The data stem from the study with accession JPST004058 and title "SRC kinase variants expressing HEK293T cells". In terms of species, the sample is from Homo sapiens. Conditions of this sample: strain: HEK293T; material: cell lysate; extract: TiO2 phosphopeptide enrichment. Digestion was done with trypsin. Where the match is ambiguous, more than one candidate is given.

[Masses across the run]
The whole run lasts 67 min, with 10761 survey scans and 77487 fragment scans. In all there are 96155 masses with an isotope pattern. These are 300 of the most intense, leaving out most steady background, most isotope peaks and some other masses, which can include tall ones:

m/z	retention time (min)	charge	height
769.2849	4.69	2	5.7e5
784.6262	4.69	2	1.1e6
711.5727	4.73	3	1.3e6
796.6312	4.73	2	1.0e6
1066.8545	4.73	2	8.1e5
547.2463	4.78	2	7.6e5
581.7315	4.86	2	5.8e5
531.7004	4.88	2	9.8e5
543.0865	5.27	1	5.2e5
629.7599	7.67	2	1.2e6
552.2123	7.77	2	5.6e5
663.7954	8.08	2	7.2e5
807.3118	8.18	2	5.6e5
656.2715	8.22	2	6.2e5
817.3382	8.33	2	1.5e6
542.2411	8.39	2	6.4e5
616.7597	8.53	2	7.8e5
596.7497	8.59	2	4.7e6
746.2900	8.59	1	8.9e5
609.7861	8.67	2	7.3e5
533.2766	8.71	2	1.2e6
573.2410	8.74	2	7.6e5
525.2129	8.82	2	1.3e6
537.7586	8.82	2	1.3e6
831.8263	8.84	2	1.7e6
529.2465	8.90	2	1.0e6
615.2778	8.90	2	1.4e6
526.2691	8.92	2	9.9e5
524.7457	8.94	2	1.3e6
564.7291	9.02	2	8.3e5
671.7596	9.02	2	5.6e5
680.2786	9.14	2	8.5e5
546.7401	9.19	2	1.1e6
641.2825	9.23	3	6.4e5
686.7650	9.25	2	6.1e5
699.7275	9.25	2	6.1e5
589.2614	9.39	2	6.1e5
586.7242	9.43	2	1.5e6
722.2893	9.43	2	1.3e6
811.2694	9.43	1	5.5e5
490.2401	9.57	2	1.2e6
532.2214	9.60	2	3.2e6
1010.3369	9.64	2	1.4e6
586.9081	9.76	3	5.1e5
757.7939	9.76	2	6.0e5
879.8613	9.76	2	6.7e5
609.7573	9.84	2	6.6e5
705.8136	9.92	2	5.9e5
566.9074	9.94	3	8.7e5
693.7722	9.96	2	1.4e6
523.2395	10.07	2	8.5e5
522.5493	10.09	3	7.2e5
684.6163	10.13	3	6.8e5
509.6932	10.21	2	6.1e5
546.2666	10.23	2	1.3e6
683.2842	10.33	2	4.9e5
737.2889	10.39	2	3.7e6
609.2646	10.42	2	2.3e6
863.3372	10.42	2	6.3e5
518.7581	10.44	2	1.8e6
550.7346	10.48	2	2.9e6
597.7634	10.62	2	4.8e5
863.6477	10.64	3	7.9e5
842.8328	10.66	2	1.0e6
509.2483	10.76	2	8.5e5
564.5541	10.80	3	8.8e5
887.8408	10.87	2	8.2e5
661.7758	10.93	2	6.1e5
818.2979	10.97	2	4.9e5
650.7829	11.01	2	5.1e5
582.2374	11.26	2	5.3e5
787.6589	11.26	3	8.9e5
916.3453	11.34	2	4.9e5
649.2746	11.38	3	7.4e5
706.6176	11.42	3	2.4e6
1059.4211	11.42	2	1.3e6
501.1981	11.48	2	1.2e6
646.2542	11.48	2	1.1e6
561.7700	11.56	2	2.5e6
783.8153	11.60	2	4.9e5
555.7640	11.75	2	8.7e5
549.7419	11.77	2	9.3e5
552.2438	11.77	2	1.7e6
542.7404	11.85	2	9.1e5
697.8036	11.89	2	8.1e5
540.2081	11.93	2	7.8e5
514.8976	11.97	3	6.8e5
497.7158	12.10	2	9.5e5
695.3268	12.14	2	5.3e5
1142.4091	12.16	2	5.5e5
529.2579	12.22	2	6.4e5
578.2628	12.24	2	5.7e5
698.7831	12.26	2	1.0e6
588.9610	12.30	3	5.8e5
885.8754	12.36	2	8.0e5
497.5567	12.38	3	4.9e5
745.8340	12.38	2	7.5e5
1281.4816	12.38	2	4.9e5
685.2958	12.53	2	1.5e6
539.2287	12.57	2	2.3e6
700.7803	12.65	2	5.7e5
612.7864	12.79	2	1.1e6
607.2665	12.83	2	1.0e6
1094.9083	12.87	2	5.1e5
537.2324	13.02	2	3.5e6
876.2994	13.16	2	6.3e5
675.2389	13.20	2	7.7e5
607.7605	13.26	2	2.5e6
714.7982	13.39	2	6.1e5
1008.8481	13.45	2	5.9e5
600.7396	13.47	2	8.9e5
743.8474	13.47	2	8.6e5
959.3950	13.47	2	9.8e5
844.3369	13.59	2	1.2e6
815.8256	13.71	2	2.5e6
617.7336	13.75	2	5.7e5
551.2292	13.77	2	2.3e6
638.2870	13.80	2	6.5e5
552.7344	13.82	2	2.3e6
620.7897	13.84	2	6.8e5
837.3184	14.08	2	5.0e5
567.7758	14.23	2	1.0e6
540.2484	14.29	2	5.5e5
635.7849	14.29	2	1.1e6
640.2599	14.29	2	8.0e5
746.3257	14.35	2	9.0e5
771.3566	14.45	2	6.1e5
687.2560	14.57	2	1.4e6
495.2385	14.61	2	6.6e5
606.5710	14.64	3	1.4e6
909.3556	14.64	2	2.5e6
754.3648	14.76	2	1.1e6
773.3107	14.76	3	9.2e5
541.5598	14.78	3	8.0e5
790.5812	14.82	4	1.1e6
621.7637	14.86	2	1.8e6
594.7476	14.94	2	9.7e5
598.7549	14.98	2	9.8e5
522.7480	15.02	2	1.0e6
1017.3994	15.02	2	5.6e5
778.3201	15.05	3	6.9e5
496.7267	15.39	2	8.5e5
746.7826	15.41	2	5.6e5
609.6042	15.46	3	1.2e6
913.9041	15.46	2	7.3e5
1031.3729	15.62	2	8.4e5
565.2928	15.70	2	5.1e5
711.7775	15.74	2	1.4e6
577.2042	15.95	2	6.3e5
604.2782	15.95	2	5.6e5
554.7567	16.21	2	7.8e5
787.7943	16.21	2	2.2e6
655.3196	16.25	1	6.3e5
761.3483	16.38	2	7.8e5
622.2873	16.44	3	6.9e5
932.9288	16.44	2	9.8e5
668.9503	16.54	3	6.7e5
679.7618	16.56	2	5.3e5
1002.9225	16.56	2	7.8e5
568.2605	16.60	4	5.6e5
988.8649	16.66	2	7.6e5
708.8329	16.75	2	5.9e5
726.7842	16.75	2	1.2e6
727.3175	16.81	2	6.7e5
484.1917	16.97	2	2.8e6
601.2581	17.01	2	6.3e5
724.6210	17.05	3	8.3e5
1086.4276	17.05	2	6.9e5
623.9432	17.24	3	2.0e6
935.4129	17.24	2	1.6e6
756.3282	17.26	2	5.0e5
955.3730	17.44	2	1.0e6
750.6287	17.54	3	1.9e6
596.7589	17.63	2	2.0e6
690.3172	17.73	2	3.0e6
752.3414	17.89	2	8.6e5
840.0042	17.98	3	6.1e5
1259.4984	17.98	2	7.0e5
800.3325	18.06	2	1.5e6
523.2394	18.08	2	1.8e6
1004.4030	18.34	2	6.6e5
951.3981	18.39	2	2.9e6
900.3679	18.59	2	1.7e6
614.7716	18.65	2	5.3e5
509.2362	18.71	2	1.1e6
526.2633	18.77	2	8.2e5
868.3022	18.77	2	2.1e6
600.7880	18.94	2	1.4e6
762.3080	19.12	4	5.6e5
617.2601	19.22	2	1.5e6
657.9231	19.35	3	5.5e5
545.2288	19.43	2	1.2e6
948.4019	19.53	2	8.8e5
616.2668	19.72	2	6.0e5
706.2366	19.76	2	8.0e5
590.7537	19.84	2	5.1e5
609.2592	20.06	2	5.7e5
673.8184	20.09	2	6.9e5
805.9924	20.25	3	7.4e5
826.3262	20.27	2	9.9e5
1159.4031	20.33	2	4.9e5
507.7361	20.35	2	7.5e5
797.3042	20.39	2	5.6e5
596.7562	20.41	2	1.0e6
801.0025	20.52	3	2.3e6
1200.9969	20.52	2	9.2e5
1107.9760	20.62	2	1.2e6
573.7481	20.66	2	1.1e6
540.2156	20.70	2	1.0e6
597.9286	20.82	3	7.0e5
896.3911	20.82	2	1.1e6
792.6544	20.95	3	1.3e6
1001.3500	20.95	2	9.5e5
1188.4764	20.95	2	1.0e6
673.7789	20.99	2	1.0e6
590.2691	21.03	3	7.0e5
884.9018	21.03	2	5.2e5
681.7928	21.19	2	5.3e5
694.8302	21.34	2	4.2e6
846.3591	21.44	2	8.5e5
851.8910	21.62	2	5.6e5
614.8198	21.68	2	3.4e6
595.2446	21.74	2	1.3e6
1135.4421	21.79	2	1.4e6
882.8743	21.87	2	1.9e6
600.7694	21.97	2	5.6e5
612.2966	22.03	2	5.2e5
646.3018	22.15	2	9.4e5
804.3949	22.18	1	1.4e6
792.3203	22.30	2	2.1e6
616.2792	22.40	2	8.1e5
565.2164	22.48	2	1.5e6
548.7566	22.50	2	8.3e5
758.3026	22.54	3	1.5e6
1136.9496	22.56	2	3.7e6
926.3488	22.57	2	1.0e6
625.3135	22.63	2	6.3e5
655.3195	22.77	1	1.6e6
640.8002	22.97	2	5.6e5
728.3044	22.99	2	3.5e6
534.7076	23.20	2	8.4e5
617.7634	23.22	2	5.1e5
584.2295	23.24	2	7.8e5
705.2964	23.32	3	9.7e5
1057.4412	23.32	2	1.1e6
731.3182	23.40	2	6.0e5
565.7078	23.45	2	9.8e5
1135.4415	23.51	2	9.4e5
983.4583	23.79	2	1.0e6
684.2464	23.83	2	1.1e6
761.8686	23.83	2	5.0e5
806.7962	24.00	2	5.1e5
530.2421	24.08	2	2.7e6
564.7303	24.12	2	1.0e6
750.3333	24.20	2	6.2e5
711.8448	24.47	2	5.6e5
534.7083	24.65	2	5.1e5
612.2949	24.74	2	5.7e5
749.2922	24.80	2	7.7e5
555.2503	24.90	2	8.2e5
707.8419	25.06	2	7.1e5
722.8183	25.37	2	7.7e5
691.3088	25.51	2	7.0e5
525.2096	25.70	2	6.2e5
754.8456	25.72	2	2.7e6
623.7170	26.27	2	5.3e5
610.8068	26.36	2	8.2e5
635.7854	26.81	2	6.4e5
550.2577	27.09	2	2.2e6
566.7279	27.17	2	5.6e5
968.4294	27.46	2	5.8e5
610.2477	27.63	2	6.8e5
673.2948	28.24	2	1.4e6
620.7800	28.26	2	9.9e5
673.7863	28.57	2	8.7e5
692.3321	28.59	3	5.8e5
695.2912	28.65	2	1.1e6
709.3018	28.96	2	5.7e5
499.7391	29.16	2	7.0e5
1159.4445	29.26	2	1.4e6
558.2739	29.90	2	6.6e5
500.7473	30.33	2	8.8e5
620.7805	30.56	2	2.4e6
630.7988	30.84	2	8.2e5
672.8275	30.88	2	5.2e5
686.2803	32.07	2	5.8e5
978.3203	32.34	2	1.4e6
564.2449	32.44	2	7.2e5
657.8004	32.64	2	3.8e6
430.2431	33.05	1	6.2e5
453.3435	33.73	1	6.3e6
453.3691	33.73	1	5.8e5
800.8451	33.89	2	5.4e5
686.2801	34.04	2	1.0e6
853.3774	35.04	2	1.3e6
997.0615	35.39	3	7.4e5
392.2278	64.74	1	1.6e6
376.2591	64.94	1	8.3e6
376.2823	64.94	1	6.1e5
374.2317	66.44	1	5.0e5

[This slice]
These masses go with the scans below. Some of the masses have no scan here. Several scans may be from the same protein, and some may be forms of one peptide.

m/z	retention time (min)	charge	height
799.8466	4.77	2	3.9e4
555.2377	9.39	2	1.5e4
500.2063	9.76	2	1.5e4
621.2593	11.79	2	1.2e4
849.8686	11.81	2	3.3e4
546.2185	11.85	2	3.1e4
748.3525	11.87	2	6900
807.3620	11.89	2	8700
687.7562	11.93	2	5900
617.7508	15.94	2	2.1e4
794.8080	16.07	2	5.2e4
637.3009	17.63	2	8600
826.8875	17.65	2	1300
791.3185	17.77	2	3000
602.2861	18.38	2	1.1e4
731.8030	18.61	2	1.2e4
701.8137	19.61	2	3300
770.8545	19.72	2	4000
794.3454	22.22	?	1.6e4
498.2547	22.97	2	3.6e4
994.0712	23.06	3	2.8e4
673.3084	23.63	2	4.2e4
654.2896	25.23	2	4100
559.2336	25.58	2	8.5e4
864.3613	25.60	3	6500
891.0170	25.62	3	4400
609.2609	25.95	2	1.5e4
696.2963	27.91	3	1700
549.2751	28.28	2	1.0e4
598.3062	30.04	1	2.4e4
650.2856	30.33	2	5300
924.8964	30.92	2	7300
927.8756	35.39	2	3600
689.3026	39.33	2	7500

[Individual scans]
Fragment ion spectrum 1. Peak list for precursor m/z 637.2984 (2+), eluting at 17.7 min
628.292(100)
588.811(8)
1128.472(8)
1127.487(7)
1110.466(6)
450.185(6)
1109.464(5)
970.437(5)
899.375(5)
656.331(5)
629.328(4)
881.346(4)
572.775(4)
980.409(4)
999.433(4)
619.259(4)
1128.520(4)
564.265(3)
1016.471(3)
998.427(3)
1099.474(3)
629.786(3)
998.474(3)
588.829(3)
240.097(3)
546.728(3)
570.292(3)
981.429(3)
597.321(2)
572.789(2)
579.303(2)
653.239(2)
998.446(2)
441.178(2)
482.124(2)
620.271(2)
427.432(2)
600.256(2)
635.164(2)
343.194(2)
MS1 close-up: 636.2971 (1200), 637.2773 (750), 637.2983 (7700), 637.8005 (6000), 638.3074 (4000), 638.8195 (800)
Fragment annotation:
m/z 1016.471: y7
m/z 572.775: y8++ +Q
m/z 656.331: b5
m/z 899.375: b6 +Y[+79.9663]
m/z 450.185: b6++
m/z 998.427: b7 +V
m/z 1127.487: b8 +E
m/z 998.474: y7-H2O
m/z 564.265: y8-NH3++
m/z 240.097: b2-H2O
m/z 881.346: b6-H2O
m/z 441.178: b6-H2O++
m/z 980.409: b7-H2O
m/z 1109.464: b8-H2O
m/z 1110.466: b8-NH3
m/z 343.194: a3
m/z 970.437: a7
m/z 1099.474: a8
m/z 628.292: p-H2O++
Proposed sequence: EQLREY[+79.9663]VEK
ID confidence: 0.99
Lower-ranked matches: none
From: Symplekin (SYMPK, Q92797)

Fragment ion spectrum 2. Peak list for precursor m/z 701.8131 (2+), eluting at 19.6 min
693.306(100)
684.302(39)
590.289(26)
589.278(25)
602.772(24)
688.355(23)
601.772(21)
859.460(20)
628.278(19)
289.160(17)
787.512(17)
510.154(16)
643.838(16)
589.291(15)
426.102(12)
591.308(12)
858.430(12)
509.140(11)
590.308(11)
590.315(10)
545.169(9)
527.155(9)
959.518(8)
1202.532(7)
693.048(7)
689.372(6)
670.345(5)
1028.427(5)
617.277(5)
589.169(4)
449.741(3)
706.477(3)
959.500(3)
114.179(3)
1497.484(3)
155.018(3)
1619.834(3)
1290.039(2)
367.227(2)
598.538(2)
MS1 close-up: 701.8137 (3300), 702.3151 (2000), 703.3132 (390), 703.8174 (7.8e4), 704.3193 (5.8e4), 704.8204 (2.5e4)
Fragment annotation:
m/z 289.160: y2 +NR
m/z 589.278: y4 +YH
m/z 688.355: y5 +V
m/z 959.500: y8 +TAV
m/z 1202.532: y9 +Y[+79.9663]
m/z 601.772: y9++
m/z 545.169: b4
m/z 628.278: y10-H2O++
m/z 426.102: b3-H2O
m/z 527.155: b4-H2O
m/z 693.306: p-NH3++
Proposed sequence: EAY[+79.9663]TAVVYHNR
ID confidence: 0.99
Lower-ranked matches: none
From: Dedicator of cytokinesis protein 7 (DOCK7, Q96N67)

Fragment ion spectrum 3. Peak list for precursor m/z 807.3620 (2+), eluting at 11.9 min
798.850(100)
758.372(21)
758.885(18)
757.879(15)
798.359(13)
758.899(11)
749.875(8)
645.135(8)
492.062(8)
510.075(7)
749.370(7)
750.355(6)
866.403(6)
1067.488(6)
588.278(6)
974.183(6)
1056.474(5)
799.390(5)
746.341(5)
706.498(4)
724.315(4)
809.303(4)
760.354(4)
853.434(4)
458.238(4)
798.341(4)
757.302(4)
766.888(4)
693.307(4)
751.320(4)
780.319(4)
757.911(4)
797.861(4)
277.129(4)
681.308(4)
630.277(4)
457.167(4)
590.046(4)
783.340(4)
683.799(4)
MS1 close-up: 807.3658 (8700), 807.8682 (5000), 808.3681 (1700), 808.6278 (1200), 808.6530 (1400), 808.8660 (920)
Fragment annotation:
m/z 783.340: y6
m/z 1067.488: y9 +VNA
m/z 760.354: b7
m/z 683.799: y12-H2O++
m/z 758.372: p-H3PO4++
m/z 798.359: p-H2O++
m/z 798.850: p-NH3++
Proposed sequence: QTETSVNASRS[+79.9663]PEK
ID confidence: 0.45
Lower-ranked matches: QTETSVNAS[+79.9663]RSPEK (confidence 0.10)
The site of the modification is ambiguous.
From: M-phase phosphoprotein 9 (MPHOSPH9, Q99550), if the peptide is right

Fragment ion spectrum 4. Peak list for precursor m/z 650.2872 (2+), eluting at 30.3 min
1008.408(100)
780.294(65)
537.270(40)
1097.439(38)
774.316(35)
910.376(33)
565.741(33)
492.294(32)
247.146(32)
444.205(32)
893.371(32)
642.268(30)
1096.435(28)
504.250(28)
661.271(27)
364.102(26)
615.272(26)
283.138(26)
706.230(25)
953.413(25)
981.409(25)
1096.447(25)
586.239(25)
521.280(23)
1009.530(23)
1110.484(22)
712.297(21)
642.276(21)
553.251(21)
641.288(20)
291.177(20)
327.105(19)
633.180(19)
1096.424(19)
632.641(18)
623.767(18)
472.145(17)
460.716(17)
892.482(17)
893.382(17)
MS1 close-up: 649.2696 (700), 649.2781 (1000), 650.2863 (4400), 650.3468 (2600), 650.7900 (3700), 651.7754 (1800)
Fragment annotation:
m/z 537.270: y5
m/z 780.294: y6 +Y[+79.9663]
m/z 893.382: y7 +I
m/z 1008.408: y8 +D
m/z 586.239: y9++ +Y
m/z 910.376: b6
m/z 981.409: b7 +A
m/z 1096.435: b8 +D
m/z 953.413: a7
m/z 641.288: p-H2O++
m/z 472.145: internal DIY[+79.9663]
m/z 1097.439: b8 13C
Proposed sequence: KYDIY[+79.9663]FADGK
ID confidence: 0.99
Lower-ranked matches: none
From: E3 ubiquitin-protein ligase ZNF598 (ZNF598, Q86UK7)

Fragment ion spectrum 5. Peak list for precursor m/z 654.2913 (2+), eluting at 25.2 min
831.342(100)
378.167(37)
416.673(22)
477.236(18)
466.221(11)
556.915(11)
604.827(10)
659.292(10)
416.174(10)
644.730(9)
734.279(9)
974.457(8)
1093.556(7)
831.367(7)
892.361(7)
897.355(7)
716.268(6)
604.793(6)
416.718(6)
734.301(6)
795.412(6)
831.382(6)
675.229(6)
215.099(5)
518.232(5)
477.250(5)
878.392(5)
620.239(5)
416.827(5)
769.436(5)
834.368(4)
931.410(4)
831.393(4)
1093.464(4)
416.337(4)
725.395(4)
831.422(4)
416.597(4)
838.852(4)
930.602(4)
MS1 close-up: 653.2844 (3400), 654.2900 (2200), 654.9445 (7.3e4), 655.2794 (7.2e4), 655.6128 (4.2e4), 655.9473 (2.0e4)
Fragment annotation:
m/z 620.239: y4
m/z 734.279: y5 +N
m/z 831.342: y6 +P
m/z 416.174: y6++
m/z 1093.464: y8 +YV
m/z 215.099: b2 +DV
m/z 378.167: b3 +Y
m/z 477.236: b4 +V
m/z 716.268: y5-H2O
Proposed sequence: DVYVPNTTY[+79.9663]R
ID confidence: 0.90
Lower-ranked matches: DVYVPNTT[+79.9663]YR (confidence 0.05)
The site of the modification is ambiguous.
From: Dedicator of cytokinesis protein 7 (DOCK7, Q96N67)

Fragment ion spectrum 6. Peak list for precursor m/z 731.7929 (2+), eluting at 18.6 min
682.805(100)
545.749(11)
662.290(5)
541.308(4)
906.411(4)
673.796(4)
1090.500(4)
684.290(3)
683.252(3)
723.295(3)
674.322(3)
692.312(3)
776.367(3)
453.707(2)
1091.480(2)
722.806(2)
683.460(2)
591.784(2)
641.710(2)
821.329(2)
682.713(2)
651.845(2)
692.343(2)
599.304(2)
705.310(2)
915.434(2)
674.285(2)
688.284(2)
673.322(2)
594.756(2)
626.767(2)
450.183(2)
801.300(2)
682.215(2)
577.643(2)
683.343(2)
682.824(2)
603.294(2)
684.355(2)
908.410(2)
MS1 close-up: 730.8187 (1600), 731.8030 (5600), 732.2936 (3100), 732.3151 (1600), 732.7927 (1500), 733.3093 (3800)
Fragment annotation:
m/z 450.183: y3 +C[+57.0215]DR
m/z 801.300: y6 +LAS[+79.9663]
m/z 662.290: b5
m/z 915.434: b8-H3PO4
m/z 682.805: p-H3PO4++
Proposed sequence: FRDQDLAS[+79.9663]C[+57.0215]DR
ID confidence: 0.60
Lower-ranked matches: none
From: Putative RNA-binding protein Luc7-like 2 (LUC7L2, Q9Y383), if the peptide is right

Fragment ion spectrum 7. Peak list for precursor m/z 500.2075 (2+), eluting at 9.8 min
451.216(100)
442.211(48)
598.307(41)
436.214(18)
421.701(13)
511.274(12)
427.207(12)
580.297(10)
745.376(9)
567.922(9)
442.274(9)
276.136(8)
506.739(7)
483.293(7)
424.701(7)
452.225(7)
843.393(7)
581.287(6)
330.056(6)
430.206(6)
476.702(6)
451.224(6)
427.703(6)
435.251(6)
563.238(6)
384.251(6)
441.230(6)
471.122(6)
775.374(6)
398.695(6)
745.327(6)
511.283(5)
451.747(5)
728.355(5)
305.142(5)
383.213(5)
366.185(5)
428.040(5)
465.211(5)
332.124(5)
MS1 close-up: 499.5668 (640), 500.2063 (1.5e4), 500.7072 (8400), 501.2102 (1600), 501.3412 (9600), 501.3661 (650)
Fragment annotation:
m/z 383.213: y3 +HAR
m/z 511.274: y4 +Q
m/z 598.307: y5 +S
m/z 745.376: y6 +F
m/z 366.185: y3-NH3
m/z 580.297: y5-H2O
m/z 581.287: y5-NH3
m/z 728.355: y6-NH3
m/z 471.122: b4-H2O
m/z 451.216: p-H3PO4++
Proposed sequence: S[+79.9663]SFSQHAR
ID confidence: 0.60
Lower-ranked matches: SS[+79.9663]FSQHAR (confidence 0.35)
The site of the modification is ambiguous.
From: Prelamin-A/C (LMNA, P02545)

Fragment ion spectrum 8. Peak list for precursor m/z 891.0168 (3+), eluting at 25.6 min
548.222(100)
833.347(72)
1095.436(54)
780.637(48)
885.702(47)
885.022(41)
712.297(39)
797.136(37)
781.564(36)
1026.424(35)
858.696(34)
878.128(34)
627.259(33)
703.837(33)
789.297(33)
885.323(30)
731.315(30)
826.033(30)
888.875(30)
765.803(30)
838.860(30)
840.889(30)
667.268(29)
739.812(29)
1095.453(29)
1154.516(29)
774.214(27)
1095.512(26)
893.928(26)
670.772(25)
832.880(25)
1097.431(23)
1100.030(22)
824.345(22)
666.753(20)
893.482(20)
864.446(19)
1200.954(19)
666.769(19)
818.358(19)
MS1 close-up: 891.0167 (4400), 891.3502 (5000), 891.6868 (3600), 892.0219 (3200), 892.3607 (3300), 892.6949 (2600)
Fragment annotation: no assignments
Proposed sequence: unassigned

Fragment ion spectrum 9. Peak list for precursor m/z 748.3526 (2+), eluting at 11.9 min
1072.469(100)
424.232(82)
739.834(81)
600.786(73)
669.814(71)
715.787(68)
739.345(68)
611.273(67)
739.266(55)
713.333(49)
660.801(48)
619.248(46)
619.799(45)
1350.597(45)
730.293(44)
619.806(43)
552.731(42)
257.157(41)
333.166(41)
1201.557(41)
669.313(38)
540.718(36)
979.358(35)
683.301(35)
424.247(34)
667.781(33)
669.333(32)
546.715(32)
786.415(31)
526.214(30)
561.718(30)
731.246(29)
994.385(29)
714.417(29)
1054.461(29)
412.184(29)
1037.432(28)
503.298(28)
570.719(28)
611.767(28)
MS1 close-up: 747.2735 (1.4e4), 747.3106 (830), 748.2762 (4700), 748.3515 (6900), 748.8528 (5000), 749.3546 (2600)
Fragment annotation:
m/z 1072.469: y8
m/z 600.786: y9++ +K
m/z 669.313: y10++ +H
m/z 424.232: b4
m/z 994.385: b8
m/z 611.273: b10++ +NL
m/z 1054.461: y8-H2O
m/z 660.801: y10-NH3++
m/z 739.345: p-H2O++
m/z 739.834: p-NH3++
Proposed sequence: ASHKPTY[+79.9663]ENLQK
ID confidence: 0.90
Lower-ranked matches: none
From: ADP-ribose glycohydrolase OARD1 (OARD1, Q9Y530)

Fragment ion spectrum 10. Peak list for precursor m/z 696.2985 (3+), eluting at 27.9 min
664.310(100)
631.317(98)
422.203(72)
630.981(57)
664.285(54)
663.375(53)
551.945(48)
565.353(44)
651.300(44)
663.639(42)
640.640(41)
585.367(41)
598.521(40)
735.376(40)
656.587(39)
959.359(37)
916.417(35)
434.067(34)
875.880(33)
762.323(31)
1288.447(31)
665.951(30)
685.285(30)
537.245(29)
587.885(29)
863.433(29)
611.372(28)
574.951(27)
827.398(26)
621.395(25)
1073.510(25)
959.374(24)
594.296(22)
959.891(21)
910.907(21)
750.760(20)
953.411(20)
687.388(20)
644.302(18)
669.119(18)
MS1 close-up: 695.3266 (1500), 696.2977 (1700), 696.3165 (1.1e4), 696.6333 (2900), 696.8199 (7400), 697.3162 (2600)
Fragment annotation:
m/z 644.302: y5
m/z 1073.510: y9
m/z 537.245: y9++
m/z 735.376: y13++
m/z 827.398: y15++ +PS
m/z 551.945: y15+++
m/z 910.907: y16++ +S[+79.9663]
m/z 434.067: b3 +S[+79.9663]VS[+79.9663]
m/z 916.417: b9-H3PO4
m/z 663.639: p-H3PO4+++
Proposed sequence: S[+79.9663]VS[+79.9663]PSPSVLSEGRDEPQR
ID confidence: 0.60
Lower-ranked matches: S[+79.9663]VSPS[+79.9663]PSVLSEGRDEPQR (confidence 0.20); SVS[+79.9663]PS[+79.9663]PSVLSEGRDEPQR (confidence 0.05)
The site of the modification is ambiguous.
From: Calcium-dependent secretion activator 2 (CADPS2, Q86UW7)

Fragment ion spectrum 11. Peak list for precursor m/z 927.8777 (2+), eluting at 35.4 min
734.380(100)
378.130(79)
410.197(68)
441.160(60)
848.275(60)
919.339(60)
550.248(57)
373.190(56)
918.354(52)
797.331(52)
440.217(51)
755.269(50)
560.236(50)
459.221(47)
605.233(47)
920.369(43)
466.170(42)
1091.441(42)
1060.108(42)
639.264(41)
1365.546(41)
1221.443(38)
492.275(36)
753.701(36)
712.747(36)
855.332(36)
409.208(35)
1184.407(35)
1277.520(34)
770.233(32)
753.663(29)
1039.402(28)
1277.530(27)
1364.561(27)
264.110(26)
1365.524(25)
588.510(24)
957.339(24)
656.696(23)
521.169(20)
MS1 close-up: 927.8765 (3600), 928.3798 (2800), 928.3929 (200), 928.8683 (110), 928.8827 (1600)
Fragment annotation:
m/z 409.208: y3 +FDK
m/z 734.380: y6 +PEV
m/z 1091.441: y8 +Y[+79.9663]N
m/z 1277.520: y10 +GE
m/z 639.264: y10++
m/z 1364.561: y11 +S
m/z 378.130: b3 +FDD
m/z 560.236: b5-H2O
m/z 440.217: internal NPEV
Proposed sequence: FDDLSGEY[+79.9663]NPEVFDK
ID confidence: 0.90
Lower-ranked matches: none
From: Ribosomal RNA processing protein 36 homolog (RRP36, Q96EU6)

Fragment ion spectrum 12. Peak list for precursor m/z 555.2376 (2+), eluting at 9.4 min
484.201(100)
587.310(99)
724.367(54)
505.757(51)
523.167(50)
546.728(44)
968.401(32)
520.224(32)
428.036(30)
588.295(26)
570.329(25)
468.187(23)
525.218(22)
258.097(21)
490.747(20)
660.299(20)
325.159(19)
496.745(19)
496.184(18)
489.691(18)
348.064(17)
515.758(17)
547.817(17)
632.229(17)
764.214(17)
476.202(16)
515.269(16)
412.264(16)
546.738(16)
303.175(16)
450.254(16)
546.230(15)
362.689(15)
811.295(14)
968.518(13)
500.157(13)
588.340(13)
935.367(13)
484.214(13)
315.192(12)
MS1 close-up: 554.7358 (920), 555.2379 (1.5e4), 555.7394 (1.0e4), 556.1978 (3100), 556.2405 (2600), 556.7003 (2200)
Fragment annotation:
m/z 303.175: y2 +QR
m/z 450.254: y3 +F
m/z 587.310: y4 +H
m/z 724.367: y5 +H
m/z 362.689: y5++
m/z 484.201: y6++ +Y[+79.9663]
m/z 523.167: b4
m/z 935.367: b7 +HFQ
m/z 468.187: b7++
m/z 546.230: p-H2O++
m/z 546.728: p-NH3++
Proposed sequence: AAY[+79.9663]HHFQR
ID confidence: 0.99
Lower-ranked matches: none
From: Histone deacetylase complex subunit SAP130 (SAP130, Q9H0E3)

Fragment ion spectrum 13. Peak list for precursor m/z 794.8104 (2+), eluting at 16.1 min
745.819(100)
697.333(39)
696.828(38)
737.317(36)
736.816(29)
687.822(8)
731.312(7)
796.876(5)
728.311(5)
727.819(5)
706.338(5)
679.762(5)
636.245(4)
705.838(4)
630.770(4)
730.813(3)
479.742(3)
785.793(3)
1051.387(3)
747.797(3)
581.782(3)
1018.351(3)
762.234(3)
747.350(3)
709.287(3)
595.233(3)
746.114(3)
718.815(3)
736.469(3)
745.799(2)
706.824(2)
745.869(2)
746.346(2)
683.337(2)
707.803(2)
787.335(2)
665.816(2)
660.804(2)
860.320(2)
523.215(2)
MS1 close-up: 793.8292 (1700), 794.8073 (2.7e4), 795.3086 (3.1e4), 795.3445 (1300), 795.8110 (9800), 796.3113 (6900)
Fragment annotation:
m/z 1051.387: y8
m/z 636.245: y10++ +GY
m/z 679.762: y11++ +S
m/z 595.233: b6
m/z 762.234: b7 +S[+79.9663]
m/z 630.770: y11-H3PO4++
m/z 745.819: p-H3PO4++
m/z 785.793: p-H2O++
Proposed sequence: TESGYGS[+79.9663]ES[+79.9663]SLRR
ID confidence: 0.20
Lower-ranked matches: TESGYGS[+79.9663]ESS[+79.9663]LRR (confidence 0.20); TESGY[+79.9663]GSES[+79.9663]SLRR (confidence 0.20); TESGY[+79.9663]GSESS[+79.9663]LRR (confidence 0.15)
The site of the modification is ambiguous.
From: Ceramide transfer protein (CERT1, Q9Y5P4), if the peptide is right

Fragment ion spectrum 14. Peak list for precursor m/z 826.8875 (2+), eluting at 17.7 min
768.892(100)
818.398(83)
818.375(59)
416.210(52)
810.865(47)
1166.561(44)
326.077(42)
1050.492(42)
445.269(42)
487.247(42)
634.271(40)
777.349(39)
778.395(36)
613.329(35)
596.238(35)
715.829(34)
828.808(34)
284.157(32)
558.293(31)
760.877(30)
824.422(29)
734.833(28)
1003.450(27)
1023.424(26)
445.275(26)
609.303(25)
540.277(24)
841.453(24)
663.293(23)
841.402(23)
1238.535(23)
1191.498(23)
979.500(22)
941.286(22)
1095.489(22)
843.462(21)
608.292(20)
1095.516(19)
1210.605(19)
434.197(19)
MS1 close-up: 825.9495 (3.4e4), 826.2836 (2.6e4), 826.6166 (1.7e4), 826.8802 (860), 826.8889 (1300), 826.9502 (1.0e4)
Fragment annotation:
m/z 445.275: y4
m/z 841.453: y8
m/z 1095.489: y10 +SS[+79.9663]
m/z 734.833: y15++
m/z 416.210: b5
m/z 487.247: b6 +A
m/z 558.293: b7 +A
m/z 1023.424: b11
m/z 613.329: y6-NH3
m/z 824.422: y8-NH3
m/z 540.277: b7-H2O
m/z 818.375: p-NH3++
m/z 326.077: internal ASS[+79.9663]
Proposed sequence: LAGSSAASS[+79.9663]PNGQGLQK
ID confidence: 0.50
Lower-ranked matches: LAGSSAAS[+79.9663]SPNGQGLQK (confidence 0.40)
The site of the modification is ambiguous.
From: Zinc finger protein 423 (ZNF423, Q2M1K9)

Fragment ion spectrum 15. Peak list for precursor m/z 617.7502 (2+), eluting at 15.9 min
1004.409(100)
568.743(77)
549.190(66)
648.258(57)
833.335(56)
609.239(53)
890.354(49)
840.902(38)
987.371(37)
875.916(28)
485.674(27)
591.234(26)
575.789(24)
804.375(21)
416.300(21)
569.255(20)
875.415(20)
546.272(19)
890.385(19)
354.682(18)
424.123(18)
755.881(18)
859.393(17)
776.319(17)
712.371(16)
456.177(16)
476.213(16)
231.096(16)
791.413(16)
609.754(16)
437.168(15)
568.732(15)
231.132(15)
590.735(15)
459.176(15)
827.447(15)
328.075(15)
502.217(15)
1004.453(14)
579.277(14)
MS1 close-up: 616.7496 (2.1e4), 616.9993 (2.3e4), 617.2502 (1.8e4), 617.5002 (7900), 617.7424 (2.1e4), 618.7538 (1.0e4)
Fragment annotation:
m/z 549.190: y3 +MY[+79.9663]R
m/z 648.258: y4 +V
m/z 776.319: y5 +Q
m/z 833.335: y6 +G
m/z 890.354: y7 +G
m/z 1004.409: y8 +N
m/z 231.096: b2 +TE
m/z 459.176: b5 +NGG
m/z 437.168: y7-NH3++
m/z 987.371: y8-NH3
m/z 609.239: p-NH3++
Proposed sequence: TENGGQVMY[+79.9663]R
ID confidence: 0.99
Lower-ranked matches: none
From: Upstream stimulatory factor 1 (USF1, P22415)

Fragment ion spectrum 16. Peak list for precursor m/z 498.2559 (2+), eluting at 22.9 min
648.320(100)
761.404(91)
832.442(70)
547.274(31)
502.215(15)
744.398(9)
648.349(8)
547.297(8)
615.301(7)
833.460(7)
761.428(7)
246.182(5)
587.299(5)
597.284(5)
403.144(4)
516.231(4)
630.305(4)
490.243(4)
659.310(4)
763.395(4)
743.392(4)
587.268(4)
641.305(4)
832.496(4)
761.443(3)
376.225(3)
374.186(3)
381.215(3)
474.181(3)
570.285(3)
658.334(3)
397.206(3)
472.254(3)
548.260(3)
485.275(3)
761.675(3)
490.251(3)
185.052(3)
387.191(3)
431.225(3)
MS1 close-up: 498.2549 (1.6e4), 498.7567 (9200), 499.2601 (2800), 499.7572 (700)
Fragment annotation:
m/z 246.182: y2 +VK
m/z 490.251: y4 +DE
m/z 547.274: y5 +G
m/z 648.320: y6 +T
m/z 761.404: y7 +L
m/z 832.442: y8 +A
m/z 630.305: y6-H2O
m/z 743.392: y7-H2O
m/z 431.225: b4-H2O
m/z 403.144: internal TGDE
Proposed sequence: YALTGDEVK
ID confidence: 0.99
Lower-ranked matches: none
From: Small ribosomal subunit protein eS4, X isoform (RPS4X, P62701) (or a close relative)

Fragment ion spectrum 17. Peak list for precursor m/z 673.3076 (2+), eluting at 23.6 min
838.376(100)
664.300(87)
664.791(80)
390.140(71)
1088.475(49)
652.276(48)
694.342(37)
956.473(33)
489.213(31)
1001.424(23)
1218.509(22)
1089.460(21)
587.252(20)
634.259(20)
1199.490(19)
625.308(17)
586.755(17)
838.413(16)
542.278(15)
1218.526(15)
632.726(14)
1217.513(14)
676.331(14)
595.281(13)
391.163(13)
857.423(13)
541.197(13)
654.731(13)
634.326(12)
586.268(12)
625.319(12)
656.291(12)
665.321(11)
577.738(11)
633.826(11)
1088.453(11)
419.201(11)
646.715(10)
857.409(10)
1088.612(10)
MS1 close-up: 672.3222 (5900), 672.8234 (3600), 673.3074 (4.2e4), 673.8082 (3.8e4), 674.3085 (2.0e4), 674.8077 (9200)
Fragment annotation:
m/z 390.140: y2 +Y[+79.9663]K
m/z 489.213: y3 +V
m/z 652.276: y4 +Y
m/z 838.376: y6 +SV
m/z 1001.424: y7 +Y
m/z 1088.475: y8 +S
m/z 1217.513: y9 +E
m/z 595.281: b5
m/z 694.342: b6 +V
m/z 857.409: b7 +Y
m/z 956.473: b8 +V
m/z 1199.490: b9 +Y[+79.9663]
m/z 676.331: b6-H2O
m/z 664.300: p-H2O++
m/z 664.791: p-NH3++
m/z 1218.526: y9 13C
Proposed sequence: KESYSVYVY[+79.9663]K
ID confidence: 0.99
Lower-ranked matches: none
From: Histone H2B type F-S (H2BC12L, P57053) (or a close relative)

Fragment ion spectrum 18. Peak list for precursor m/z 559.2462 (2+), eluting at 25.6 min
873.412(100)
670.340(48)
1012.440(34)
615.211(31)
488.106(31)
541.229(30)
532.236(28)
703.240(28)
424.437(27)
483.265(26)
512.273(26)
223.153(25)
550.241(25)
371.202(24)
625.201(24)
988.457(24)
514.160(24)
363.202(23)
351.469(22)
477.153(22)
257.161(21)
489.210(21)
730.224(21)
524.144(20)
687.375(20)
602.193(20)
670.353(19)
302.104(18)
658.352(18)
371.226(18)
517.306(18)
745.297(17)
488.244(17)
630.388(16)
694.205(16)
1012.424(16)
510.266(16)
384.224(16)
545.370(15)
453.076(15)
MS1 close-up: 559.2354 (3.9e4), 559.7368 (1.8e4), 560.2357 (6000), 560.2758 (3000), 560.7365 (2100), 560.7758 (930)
Fragment annotation:
m/z 517.306: y4
m/z 630.388: y5 +I
m/z 873.412: y6 +Y[+79.9663]
m/z 488.106: b3 +DEY[+79.9663]
m/z 730.224: b5 +IE
m/z 371.226: y3-NH3
m/z 510.266: p-H3PO4++
m/z 550.241: p-H2O++
m/z 615.211: internal EY[+79.9663]IE
Proposed sequence: DEY[+79.9663]IEQLK
ID confidence: 0.99
Lower-ranked matches: none
From: Cytoskeleton-associated protein 5 (CKAP5, Q14008)

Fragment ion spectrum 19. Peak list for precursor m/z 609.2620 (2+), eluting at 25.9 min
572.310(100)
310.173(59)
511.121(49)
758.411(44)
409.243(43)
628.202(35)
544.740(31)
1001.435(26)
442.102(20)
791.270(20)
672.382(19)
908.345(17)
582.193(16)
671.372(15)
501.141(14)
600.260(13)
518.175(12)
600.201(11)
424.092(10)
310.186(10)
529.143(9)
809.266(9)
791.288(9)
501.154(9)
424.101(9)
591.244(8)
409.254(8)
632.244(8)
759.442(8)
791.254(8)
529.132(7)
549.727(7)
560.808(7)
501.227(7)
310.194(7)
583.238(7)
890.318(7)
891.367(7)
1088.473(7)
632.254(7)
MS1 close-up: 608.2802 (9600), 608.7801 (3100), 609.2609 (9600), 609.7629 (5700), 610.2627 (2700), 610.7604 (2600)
Fragment annotation:
m/z 310.173: y2 +YK
m/z 409.243: y3 +V
m/z 572.310: y4 +Y
m/z 671.372: y5 +V
m/z 758.411: y6 +S
m/z 1001.435: y7 +Y[+79.9663]
m/z 501.227: y7++
m/z 1088.473: y8 +S
m/z 544.740: y8++
m/z 809.266: b6
m/z 908.345: b7 +V
m/z 442.102: b3-H2O
m/z 529.132: b4-H2O
m/z 628.202: b5-H2O
m/z 791.270: b6-H2O
m/z 890.318: b7-H2O
m/z 600.260: p-H2O++
Proposed sequence: ESY[+79.9663]SVYVYK
ID confidence: 0.99
Lower-ranked matches: none
From: Histone H2B type F-S (H2BC12L, P57053) (or a close relative)

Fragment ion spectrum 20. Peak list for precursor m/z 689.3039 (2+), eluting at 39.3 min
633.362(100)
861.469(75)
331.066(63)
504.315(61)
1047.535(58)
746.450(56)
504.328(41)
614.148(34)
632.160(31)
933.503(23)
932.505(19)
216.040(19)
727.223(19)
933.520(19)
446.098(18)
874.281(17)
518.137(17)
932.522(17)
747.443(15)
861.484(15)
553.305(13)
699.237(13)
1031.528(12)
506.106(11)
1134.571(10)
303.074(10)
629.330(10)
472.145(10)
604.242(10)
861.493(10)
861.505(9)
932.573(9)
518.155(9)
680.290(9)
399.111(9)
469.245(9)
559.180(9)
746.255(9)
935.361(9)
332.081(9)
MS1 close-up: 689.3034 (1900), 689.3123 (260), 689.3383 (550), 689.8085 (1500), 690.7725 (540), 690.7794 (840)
Fragment annotation:
m/z 504.315: y4
m/z 633.362: y5 +E
m/z 746.450: y6 +I
m/z 861.469: y7 +D
m/z 932.505: y8 +A
m/z 1047.535: y9 +D
m/z 1134.571: y10 +S
m/z 331.066: b2 +Y[+79.9663]S
m/z 446.098: b3 +D
m/z 632.160: b5 +AD
m/z 874.281: b7 +IE
m/z 614.148: b5-H2O
m/z 727.223: b6-H2O
m/z 216.040: a1
m/z 303.074: a2
m/z 680.290: p-H2O++
Proposed sequence: Y[+79.9663]SDADIEPFLK
ID confidence: 0.99
Lower-ranked matches: none
From: Cytoskeleton-associated protein 5 (CKAP5, Q14008)

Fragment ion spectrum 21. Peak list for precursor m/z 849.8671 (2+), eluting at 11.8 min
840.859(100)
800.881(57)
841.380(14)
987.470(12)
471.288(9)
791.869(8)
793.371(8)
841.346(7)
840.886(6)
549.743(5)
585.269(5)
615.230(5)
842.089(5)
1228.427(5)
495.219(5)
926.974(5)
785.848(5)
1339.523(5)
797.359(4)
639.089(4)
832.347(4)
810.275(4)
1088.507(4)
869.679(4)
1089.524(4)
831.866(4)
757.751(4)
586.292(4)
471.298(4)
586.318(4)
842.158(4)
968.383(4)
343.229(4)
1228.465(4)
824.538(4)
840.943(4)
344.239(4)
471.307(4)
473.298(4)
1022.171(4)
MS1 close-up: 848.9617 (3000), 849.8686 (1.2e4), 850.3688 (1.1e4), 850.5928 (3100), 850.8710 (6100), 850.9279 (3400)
Fragment annotation:
m/z 343.229: y3 +PVK
m/z 471.288: y4 +Q
m/z 586.318: y5 +D
m/z 987.470: y9
m/z 1088.507: y10 +T
m/z 1228.427: b11
m/z 800.881: p-H3PO4++
m/z 840.859: p-H2O++
m/z 841.346: p-NH3++
Proposed sequence: EKGS[+79.9663]ETDSAQDQPVK
ID confidence: 0.85
Lower-ranked matches: none
From: Glycylpeptide N-tetradecanoyltransferase 1 (NMT1, P30419)

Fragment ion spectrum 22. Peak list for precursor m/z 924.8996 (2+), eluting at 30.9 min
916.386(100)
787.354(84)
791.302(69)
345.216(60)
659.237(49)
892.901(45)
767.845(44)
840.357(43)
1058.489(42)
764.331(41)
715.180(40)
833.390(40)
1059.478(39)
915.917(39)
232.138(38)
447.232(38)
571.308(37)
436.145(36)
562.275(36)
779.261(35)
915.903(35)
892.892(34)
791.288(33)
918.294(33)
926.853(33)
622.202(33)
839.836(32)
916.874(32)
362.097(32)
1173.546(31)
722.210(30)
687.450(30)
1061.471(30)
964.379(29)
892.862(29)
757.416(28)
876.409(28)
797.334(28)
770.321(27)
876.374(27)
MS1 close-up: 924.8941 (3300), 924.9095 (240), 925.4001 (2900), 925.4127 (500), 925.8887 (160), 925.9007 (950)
Fragment annotation:
m/z 232.138: y2 +GR
m/z 787.354: y6
m/z 1058.489: y9 +TAV
m/z 1173.546: y10 +D
m/z 839.836: y14++
m/z 791.288: b7
m/z 770.321: y6-NH3
m/z 659.237: b6-NH3
m/z 892.892: p-CH4SO++
m/z 915.903: p-H2O++
m/z 916.386: p-NH3++
Proposed sequence: LGM[+15.9949]ENDDTAVQY[+79.9663]AIGR
ID confidence: 0.90
Lower-ranked matches: none
From: Cleavage stimulation factor subunit 1 (CSTF1, Q05048)

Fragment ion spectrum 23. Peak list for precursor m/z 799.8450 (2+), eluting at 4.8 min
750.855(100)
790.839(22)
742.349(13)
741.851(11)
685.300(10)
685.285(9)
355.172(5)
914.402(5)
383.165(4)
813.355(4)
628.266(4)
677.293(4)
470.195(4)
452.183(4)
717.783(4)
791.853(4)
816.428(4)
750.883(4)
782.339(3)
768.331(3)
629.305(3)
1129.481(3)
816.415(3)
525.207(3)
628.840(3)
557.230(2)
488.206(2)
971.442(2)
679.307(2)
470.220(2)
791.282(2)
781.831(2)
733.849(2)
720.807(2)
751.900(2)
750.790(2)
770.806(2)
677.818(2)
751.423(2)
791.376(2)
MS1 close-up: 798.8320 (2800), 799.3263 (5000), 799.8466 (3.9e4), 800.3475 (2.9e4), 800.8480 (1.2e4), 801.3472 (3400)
Fragment annotation:
m/z 628.266: y6
m/z 813.355: y8 +QG
m/z 1129.481: y11 +SQT
m/z 677.293: y13++ +HS
m/z 720.807: y14++ +S
m/z 383.165: b4
m/z 470.195: b5 +S
m/z 557.230: b6 +S
m/z 685.285: b7 +Q
m/z 914.402: b9 +TQ
m/z 816.415: y9-H3PO4
m/z 452.183: b5-H2O
m/z 768.331: b8-H2O
m/z 717.783: b15-H2O++
m/z 355.172: a4
m/z 750.855: p-H3PO4++
m/z 790.839: p-H2O++
Proposed sequence: ASSHSSQTQGGGS[+79.9663]VTK
ID confidence: 0.65
Lower-ranked matches: ASSHSSQTQGGGSVT[+79.9663]K (confidence 0.25); ASSHSSQT[+79.9663]QGGGSVTK (confidence 0.05)
The site of the modification is ambiguous.
From: Prelamin-A/C (LMNA, P02545)

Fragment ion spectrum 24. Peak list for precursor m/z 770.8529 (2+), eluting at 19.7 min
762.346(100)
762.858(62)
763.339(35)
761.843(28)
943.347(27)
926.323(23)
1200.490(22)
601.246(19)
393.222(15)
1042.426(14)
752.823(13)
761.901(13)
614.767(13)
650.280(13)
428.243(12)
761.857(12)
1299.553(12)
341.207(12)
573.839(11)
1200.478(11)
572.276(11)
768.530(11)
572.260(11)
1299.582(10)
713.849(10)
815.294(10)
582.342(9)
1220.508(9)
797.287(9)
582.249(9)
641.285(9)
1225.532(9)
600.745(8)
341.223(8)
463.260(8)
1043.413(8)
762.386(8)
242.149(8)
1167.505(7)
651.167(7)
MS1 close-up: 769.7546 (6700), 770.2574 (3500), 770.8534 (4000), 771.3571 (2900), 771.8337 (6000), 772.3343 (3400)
Fragment annotation:
m/z 572.260: y4
m/z 815.294: y5 +Y[+79.9663]
m/z 943.347: y6 +Q
m/z 1042.426: y7 +V
m/z 1200.490: y9 +SA
m/z 600.745: y9++
m/z 1299.553: y10 +V
m/z 650.280: y10++
m/z 242.149: b2 +QI
m/z 341.223: b3 +V
m/z 428.243: b4 +S
m/z 926.323: y6-NH3
m/z 641.285: y10-H2O++
m/z 761.843: p-H2O++
m/z 762.346: p-NH3++
Proposed sequence: QIVSAVQY[+79.9663]C[+57.0215]HQK
ID confidence: 0.99
Lower-ranked matches: none
From: Serine/threonine-protein kinase MARK2 (MARK2, Q7KZI7) (or a close relative)

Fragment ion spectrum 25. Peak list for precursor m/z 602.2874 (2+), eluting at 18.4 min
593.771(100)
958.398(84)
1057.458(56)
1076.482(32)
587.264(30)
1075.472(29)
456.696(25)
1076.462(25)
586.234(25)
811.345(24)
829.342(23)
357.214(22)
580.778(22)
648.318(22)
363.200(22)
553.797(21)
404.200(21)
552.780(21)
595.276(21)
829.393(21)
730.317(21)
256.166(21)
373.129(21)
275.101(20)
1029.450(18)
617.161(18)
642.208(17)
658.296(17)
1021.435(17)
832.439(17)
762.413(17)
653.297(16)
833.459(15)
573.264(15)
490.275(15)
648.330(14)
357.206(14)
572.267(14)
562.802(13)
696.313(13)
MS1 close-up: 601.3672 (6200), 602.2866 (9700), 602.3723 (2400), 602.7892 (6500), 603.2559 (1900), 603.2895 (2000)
Fragment annotation:
m/z 648.318: y6
m/z 832.439: y8 +AL
m/z 1075.472: y9 +Y[+79.9663]
m/z 829.342: b7
m/z 958.398: b8 +E
m/z 1057.458: b9 +V
m/z 357.214: y3-H2O
m/z 696.313: b6-H2O
m/z 811.345: b7-H2O
m/z 593.771: p-NH3++
m/z 1076.482: y9 13C
Proposed sequence: KY[+79.9663]ALTGDEVK
ID confidence: 0.99
Lower-ranked matches: none
From: Small ribosomal subunit protein eS4, X isoform (RPS4X, P62701) (or a close relative)

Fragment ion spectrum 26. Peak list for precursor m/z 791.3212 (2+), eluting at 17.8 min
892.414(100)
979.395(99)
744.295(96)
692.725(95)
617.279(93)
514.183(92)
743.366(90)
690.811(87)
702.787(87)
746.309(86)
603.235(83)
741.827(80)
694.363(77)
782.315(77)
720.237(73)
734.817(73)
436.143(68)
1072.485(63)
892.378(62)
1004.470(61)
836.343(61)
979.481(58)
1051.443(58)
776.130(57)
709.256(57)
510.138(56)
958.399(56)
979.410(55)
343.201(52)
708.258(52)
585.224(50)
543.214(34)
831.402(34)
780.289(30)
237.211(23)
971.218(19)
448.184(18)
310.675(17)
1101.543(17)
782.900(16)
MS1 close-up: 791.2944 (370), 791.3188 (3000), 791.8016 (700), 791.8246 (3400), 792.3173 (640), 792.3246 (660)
Fragment annotation:
m/z 708.258: y6
m/z 892.378: y8 +AL
m/z 979.410: y9 +S
m/z 603.235: b6
m/z 514.183: b5-H2O
m/z 585.224: b6-H2O
m/z 782.315: p-H2O++
Proposed sequence: EASEDASALGSSSY[+79.9663]K
ID confidence: 0.55
Lower-ranked matches: none
From: Probable RNA-binding protein 19 (RBM19, Q9Y4C8), if the peptide is right

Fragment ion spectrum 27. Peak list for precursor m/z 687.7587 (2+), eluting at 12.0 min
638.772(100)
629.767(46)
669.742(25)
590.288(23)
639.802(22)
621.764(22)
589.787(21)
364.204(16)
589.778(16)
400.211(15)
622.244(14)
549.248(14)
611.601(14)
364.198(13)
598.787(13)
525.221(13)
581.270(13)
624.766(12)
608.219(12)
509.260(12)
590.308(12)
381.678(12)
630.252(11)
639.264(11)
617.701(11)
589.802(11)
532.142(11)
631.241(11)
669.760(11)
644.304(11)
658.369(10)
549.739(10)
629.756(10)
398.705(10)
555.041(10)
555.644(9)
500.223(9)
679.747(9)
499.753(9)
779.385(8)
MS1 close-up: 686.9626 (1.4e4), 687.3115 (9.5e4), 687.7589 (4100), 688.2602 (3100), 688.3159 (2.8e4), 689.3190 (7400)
Fragment annotation:
m/z 658.369: y5
m/z 500.223: y8++ +SSS[+79.9663]
m/z 364.198: y6-H3PO4++
m/z 499.753: y9-H3PO4++
m/z 532.142: b5-H2O
m/z 638.772: p-H3PO4++
Proposed sequence: [-17.0265]-QS[+79.9663]PSSS[+79.9663]PTRER
ID confidence: 0.50
Lower-ranked matches: [-17.0265]-QS[+79.9663]PSS[+79.9663]SPTRER (confidence 0.15); [-17.0265]-QS[+79.9663]PS[+79.9663]SSPTRER (confidence 0.10); [-17.0265]-QS[+79.9663]PSSSPT[+79.9663]RER (confidence 0.05)
The site of the modification is ambiguous.
From: Choline-phosphate cytidylyltransferase A (PCYT1A, P49585)

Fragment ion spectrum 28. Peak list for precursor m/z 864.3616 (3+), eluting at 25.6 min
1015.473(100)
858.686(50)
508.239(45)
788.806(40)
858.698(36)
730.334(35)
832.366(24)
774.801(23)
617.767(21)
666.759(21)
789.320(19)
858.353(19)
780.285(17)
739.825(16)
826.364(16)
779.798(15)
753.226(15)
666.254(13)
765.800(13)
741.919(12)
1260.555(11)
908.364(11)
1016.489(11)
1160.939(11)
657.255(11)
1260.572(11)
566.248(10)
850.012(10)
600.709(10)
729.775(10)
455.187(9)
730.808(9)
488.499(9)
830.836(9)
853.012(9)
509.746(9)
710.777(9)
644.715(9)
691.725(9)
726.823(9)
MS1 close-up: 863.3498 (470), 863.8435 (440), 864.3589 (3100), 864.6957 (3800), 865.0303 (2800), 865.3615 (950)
Fragment annotation:
m/z 730.334: y6
m/z 1015.473: y9 +PTS
m/z 508.239: y9++
m/z 1260.572: y12 +SGT
m/z 666.254: b11++
m/z 788.806: b14++ +SGT
m/z 908.364: b8-H3PO4
m/z 600.709: b10-H2O++
m/z 657.255: b11-H2O++
m/z 729.775: b13-NH3++
m/z 739.825: b14-H3PO4++
m/z 779.798: b14-H2O++
m/z 780.285: b14-NH3++
m/z 858.353: p-H2O+++
m/z 858.686: p-NH3+++
m/z 666.759: b11++ 13C
Proposed sequence: S[+79.9663]RSLSNS[+79.9663]NPDISGTPTSPDDEVR
ID confidence: 0.15
Lower-ranked matches: SRSLS[+79.9663]NS[+79.9663]NPDISGTPTSPDDEVR (confidence 0.10); S[+79.9663]RSLS[+79.9663]NSNPDISGTPTSPDDEVR (confidence 0.10); SRS[+79.9663]LSNS[+79.9663]NPDISGTPTSPDDEVR (confidence 0.10)
The site of the modification is ambiguous.
From: Dedicator of cytokinesis protein 7 (DOCK7, Q96N67), if the peptide is right

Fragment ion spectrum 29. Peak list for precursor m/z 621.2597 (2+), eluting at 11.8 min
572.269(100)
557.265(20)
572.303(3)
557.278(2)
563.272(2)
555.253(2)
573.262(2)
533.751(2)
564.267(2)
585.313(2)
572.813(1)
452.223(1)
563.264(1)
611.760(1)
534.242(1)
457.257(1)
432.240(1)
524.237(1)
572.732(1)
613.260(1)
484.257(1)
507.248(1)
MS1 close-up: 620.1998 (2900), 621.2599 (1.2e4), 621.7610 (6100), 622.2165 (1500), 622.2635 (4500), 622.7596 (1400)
Fragment annotation:
m/z 457.257: y5
m/z 585.313: y7 +AG
m/z 572.269: p-H3PO4++
Proposed sequence: S[+79.9663]SRDMAGGAGPR
ID confidence: 0.30
Lower-ranked matches: SS[+79.9663]RDMAGGAGPR (confidence 0.30)
The site of the modification is ambiguous.
From: Kinesin light chain 2 (KLC2, Q9H0B6), if the peptide is right

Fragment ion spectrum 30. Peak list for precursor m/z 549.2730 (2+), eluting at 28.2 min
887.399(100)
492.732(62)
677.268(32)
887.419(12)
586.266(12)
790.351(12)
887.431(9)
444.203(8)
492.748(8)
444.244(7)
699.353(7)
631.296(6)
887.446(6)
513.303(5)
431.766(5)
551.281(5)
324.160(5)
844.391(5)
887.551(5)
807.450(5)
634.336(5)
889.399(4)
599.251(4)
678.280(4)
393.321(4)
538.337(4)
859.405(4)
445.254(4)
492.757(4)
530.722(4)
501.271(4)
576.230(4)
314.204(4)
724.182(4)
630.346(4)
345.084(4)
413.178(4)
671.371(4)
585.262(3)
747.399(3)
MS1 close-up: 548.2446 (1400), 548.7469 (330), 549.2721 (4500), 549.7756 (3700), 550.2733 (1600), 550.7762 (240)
Fragment annotation:
m/z 677.268: y5
m/z 790.351: y6 +I
m/z 887.399: y7 +P
m/z 444.203: y7++
m/z 492.732: y8++ +P
m/z 345.084: internal TY[+79.9663]
Proposed sequence: LPPITY[+79.9663]TGR
ID confidence: 0.99
Lower-ranked matches: none
From: Early growth response protein 1 (EGR1, P18146)

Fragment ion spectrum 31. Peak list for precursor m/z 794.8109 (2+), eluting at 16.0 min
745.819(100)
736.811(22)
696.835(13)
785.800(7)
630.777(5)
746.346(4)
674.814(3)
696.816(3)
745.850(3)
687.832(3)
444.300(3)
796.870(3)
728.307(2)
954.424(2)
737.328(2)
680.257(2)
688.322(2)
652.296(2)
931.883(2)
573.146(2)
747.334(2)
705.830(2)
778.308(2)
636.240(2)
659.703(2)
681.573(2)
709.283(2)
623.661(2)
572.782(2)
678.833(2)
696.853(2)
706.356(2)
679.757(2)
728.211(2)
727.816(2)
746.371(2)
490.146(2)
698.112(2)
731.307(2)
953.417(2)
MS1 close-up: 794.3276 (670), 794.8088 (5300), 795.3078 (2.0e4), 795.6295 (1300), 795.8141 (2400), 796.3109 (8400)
Fragment annotation:
m/z 444.300: y3 +LRR
m/z 636.240: y10++
m/z 679.757: y11++ +S
m/z 953.417: y8-H2O
m/z 630.777: y11-H3PO4++
m/z 745.819: p-H3PO4++
m/z 785.800: p-H2O++
m/z 680.257: y11++ 13C
Proposed sequence: TESGY[+79.9663]GSESS[+79.9663]LRR
ID confidence: 0.20
Lower-ranked matches: TESGY[+79.9663]GSES[+79.9663]SLRR (confidence 0.15); TESGYGSES[+79.9663]S[+79.9663]LRR (confidence 0.15); TESGY[+79.9663]GS[+79.9663]ESSLRR (confidence 0.10)
The site of the modification is ambiguous.
From: Ceramide transfer protein (CERT1, Q9Y5P4), if the peptide is right

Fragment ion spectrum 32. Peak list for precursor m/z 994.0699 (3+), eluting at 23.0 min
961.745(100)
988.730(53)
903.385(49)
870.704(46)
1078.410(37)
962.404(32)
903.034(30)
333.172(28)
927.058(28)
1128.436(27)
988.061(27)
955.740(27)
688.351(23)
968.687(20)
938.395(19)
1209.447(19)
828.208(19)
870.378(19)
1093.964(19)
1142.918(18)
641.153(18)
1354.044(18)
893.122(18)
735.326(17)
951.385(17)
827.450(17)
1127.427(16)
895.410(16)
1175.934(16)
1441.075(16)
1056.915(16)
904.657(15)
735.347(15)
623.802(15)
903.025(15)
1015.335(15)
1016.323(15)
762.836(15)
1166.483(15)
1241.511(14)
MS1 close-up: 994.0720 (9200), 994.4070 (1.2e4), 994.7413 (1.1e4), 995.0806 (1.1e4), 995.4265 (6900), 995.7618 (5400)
Fragment annotation:
m/z 333.172: y3 +GEK
m/z 1127.427: y19++
m/z 1354.044: y23++
m/z 903.034: y23+++
m/z 1175.934: y20-NH3++
m/z 895.410: b9-H3PO4
m/z 1209.447: b21-H2O++
m/z 988.061: p-H2O+++
Proposed sequence: DSAPELNVS[+79.9663]SS[+79.9663]ETEEDKEEAKPDGEK
ID confidence: 0.15
Lower-ranked matches: DSAPELNVS[+79.9663]S[+79.9663]SETEEDKEEAKPDGEK (confidence 0.15); DSAPELNVSS[+79.9663]S[+79.9663]ETEEDKEEAKPDGEK (confidence 0.10); DSAPELNVS[+79.9663]SSET[+79.9663]EEDKEEAKPDGEK (confidence 0.05)
The site of the modification is ambiguous.
From: Ubiquitin carboxyl-terminal hydrolase 48 (USP48, Q86UV5), if the peptide is right

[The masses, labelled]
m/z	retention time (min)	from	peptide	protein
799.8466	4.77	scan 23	ASSHSSQTQGGGS[+79.9663]VTK (site uncertain)	LMNA
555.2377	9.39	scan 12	AAY[+79.9663]HHFQR	SAP130
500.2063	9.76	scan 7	S[+79.9663]SFSQHAR (site uncertain)	LMNA
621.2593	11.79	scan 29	S[+79.9663]SRDMAGGAGPR (only a guess)	KLC2, if the peptide is right
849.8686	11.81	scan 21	EKGS[+79.9663]ETDSAQDQPVK	NMT1
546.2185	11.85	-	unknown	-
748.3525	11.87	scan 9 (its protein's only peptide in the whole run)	ASHKPTY[+79.9663]ENLQK	OARD1 (rests on one peptide)
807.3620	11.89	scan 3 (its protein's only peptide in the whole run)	QTETSVNASRS[+79.9663]PEK (only a guess)	MPHOSPH9, if the peptide is right (rests on one peptide)
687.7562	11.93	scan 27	[-17.0265]-QS[+79.9663]PSSS[+79.9663]PTRER (site uncertain)	PCYT1A
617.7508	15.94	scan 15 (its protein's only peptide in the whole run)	TENGGQVMY[+79.9663]R	USF1 (rests on one peptide)
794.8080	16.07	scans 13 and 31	TESGYGS[+79.9663]ES[+79.9663]SLRR (only a guess)	CERT1, if the peptide is right
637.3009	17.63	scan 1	EQLREY[+79.9663]VEK	SYMPK
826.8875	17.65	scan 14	LAGSSAASS[+79.9663]PNGQGLQK (site uncertain)	ZNF423
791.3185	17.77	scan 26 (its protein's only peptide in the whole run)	EASEDASALGSSSY[+79.9663]K (uncertain)	RBM19, if the peptide is right (rests on one peptide)
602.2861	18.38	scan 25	KY[+79.9663]ALTGDEVK	RPS4X (or a close relative)
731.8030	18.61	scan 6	FRDQDLAS[+79.9663]C[+57.0215]DR (uncertain)	LUC7L2, if the peptide is right
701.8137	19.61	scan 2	EAY[+79.9663]TAVVYHNR	DOCK7
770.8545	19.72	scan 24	QIVSAVQY[+79.9663]C[+57.0215]HQK	MARK2 (or a close relative)
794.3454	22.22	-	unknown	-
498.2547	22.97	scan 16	YALTGDEVK	RPS4X (or a close relative)
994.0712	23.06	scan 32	DSAPELNVS[+79.9663]SS[+79.9663]ETEEDKEEAKPDGEK (only a guess)	USP48, if the peptide is right
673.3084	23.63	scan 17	KESYSVYVY[+79.9663]K	H2BC12L (or a close relative)
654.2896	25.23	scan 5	DVYVPNTTY[+79.9663]R (site uncertain)	DOCK7
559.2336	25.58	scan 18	DEY[+79.9663]IEQLK	CKAP5
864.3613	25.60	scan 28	S[+79.9663]RSLSNS[+79.9663]NPDISGTPTSPDDEVR (only a guess)	DOCK7, if the peptide is right
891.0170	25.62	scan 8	unknown	-
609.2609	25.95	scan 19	ESY[+79.9663]SVYVYK	H2BC12L (or a close relative)
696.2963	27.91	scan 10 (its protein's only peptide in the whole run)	S[+79.9663]VS[+79.9663]PSPSVLSEGRDEPQR (site uncertain)	CADPS2 (rests on one peptide)
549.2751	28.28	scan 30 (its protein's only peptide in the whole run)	LPPITY[+79.9663]TGR	EGR1 (rests on one peptide)
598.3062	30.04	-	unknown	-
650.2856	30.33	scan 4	KYDIY[+79.9663]FADGK	ZNF598
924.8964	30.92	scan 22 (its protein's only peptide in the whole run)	LGM[+15.9949]ENDDTAVQY[+79.9663]AIGR	CSTF1 (rests on one peptide)
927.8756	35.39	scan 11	FDDLSGEY[+79.9663]NPEVFDK	RRP36
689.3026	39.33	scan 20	Y[+79.9663]SDADIEPFLK	CKAP5

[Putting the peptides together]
- Scans 2 and 5: 2 peptides of Dedicator of cytokinesis protein 7 (DOCK7, Q96N67). These scans cover residues 552-561 and 614-624 of its 2140 residues. Scan 28 may belong here too.
- Scans 7 and 23: 2 peptides of Prelamin-A/C (LMNA, P02545). These scans cover residues 402-417 and 428-435 of its 664 residues.
- Scans 16 and 25: 2 peptides of Small ribosomal subunit protein eS4, X isoform (RPS4X, P62701). These scans cover residues 53-62 of its 263 residues. Each could also come from a close relative.
- Scans 17 and 19: 2 peptides of Histone H2B type F-S (H2BC12L, P57053). These scans cover residues 35-44 of its 126 residues. Each could also come from a close relative.
- Scans 18 and 20: 2 peptides of Cytoskeleton-associated protein 5 (CKAP5, Q14008). These scans cover residues 1190-1197 and 1860-1870 of its 2032 residues.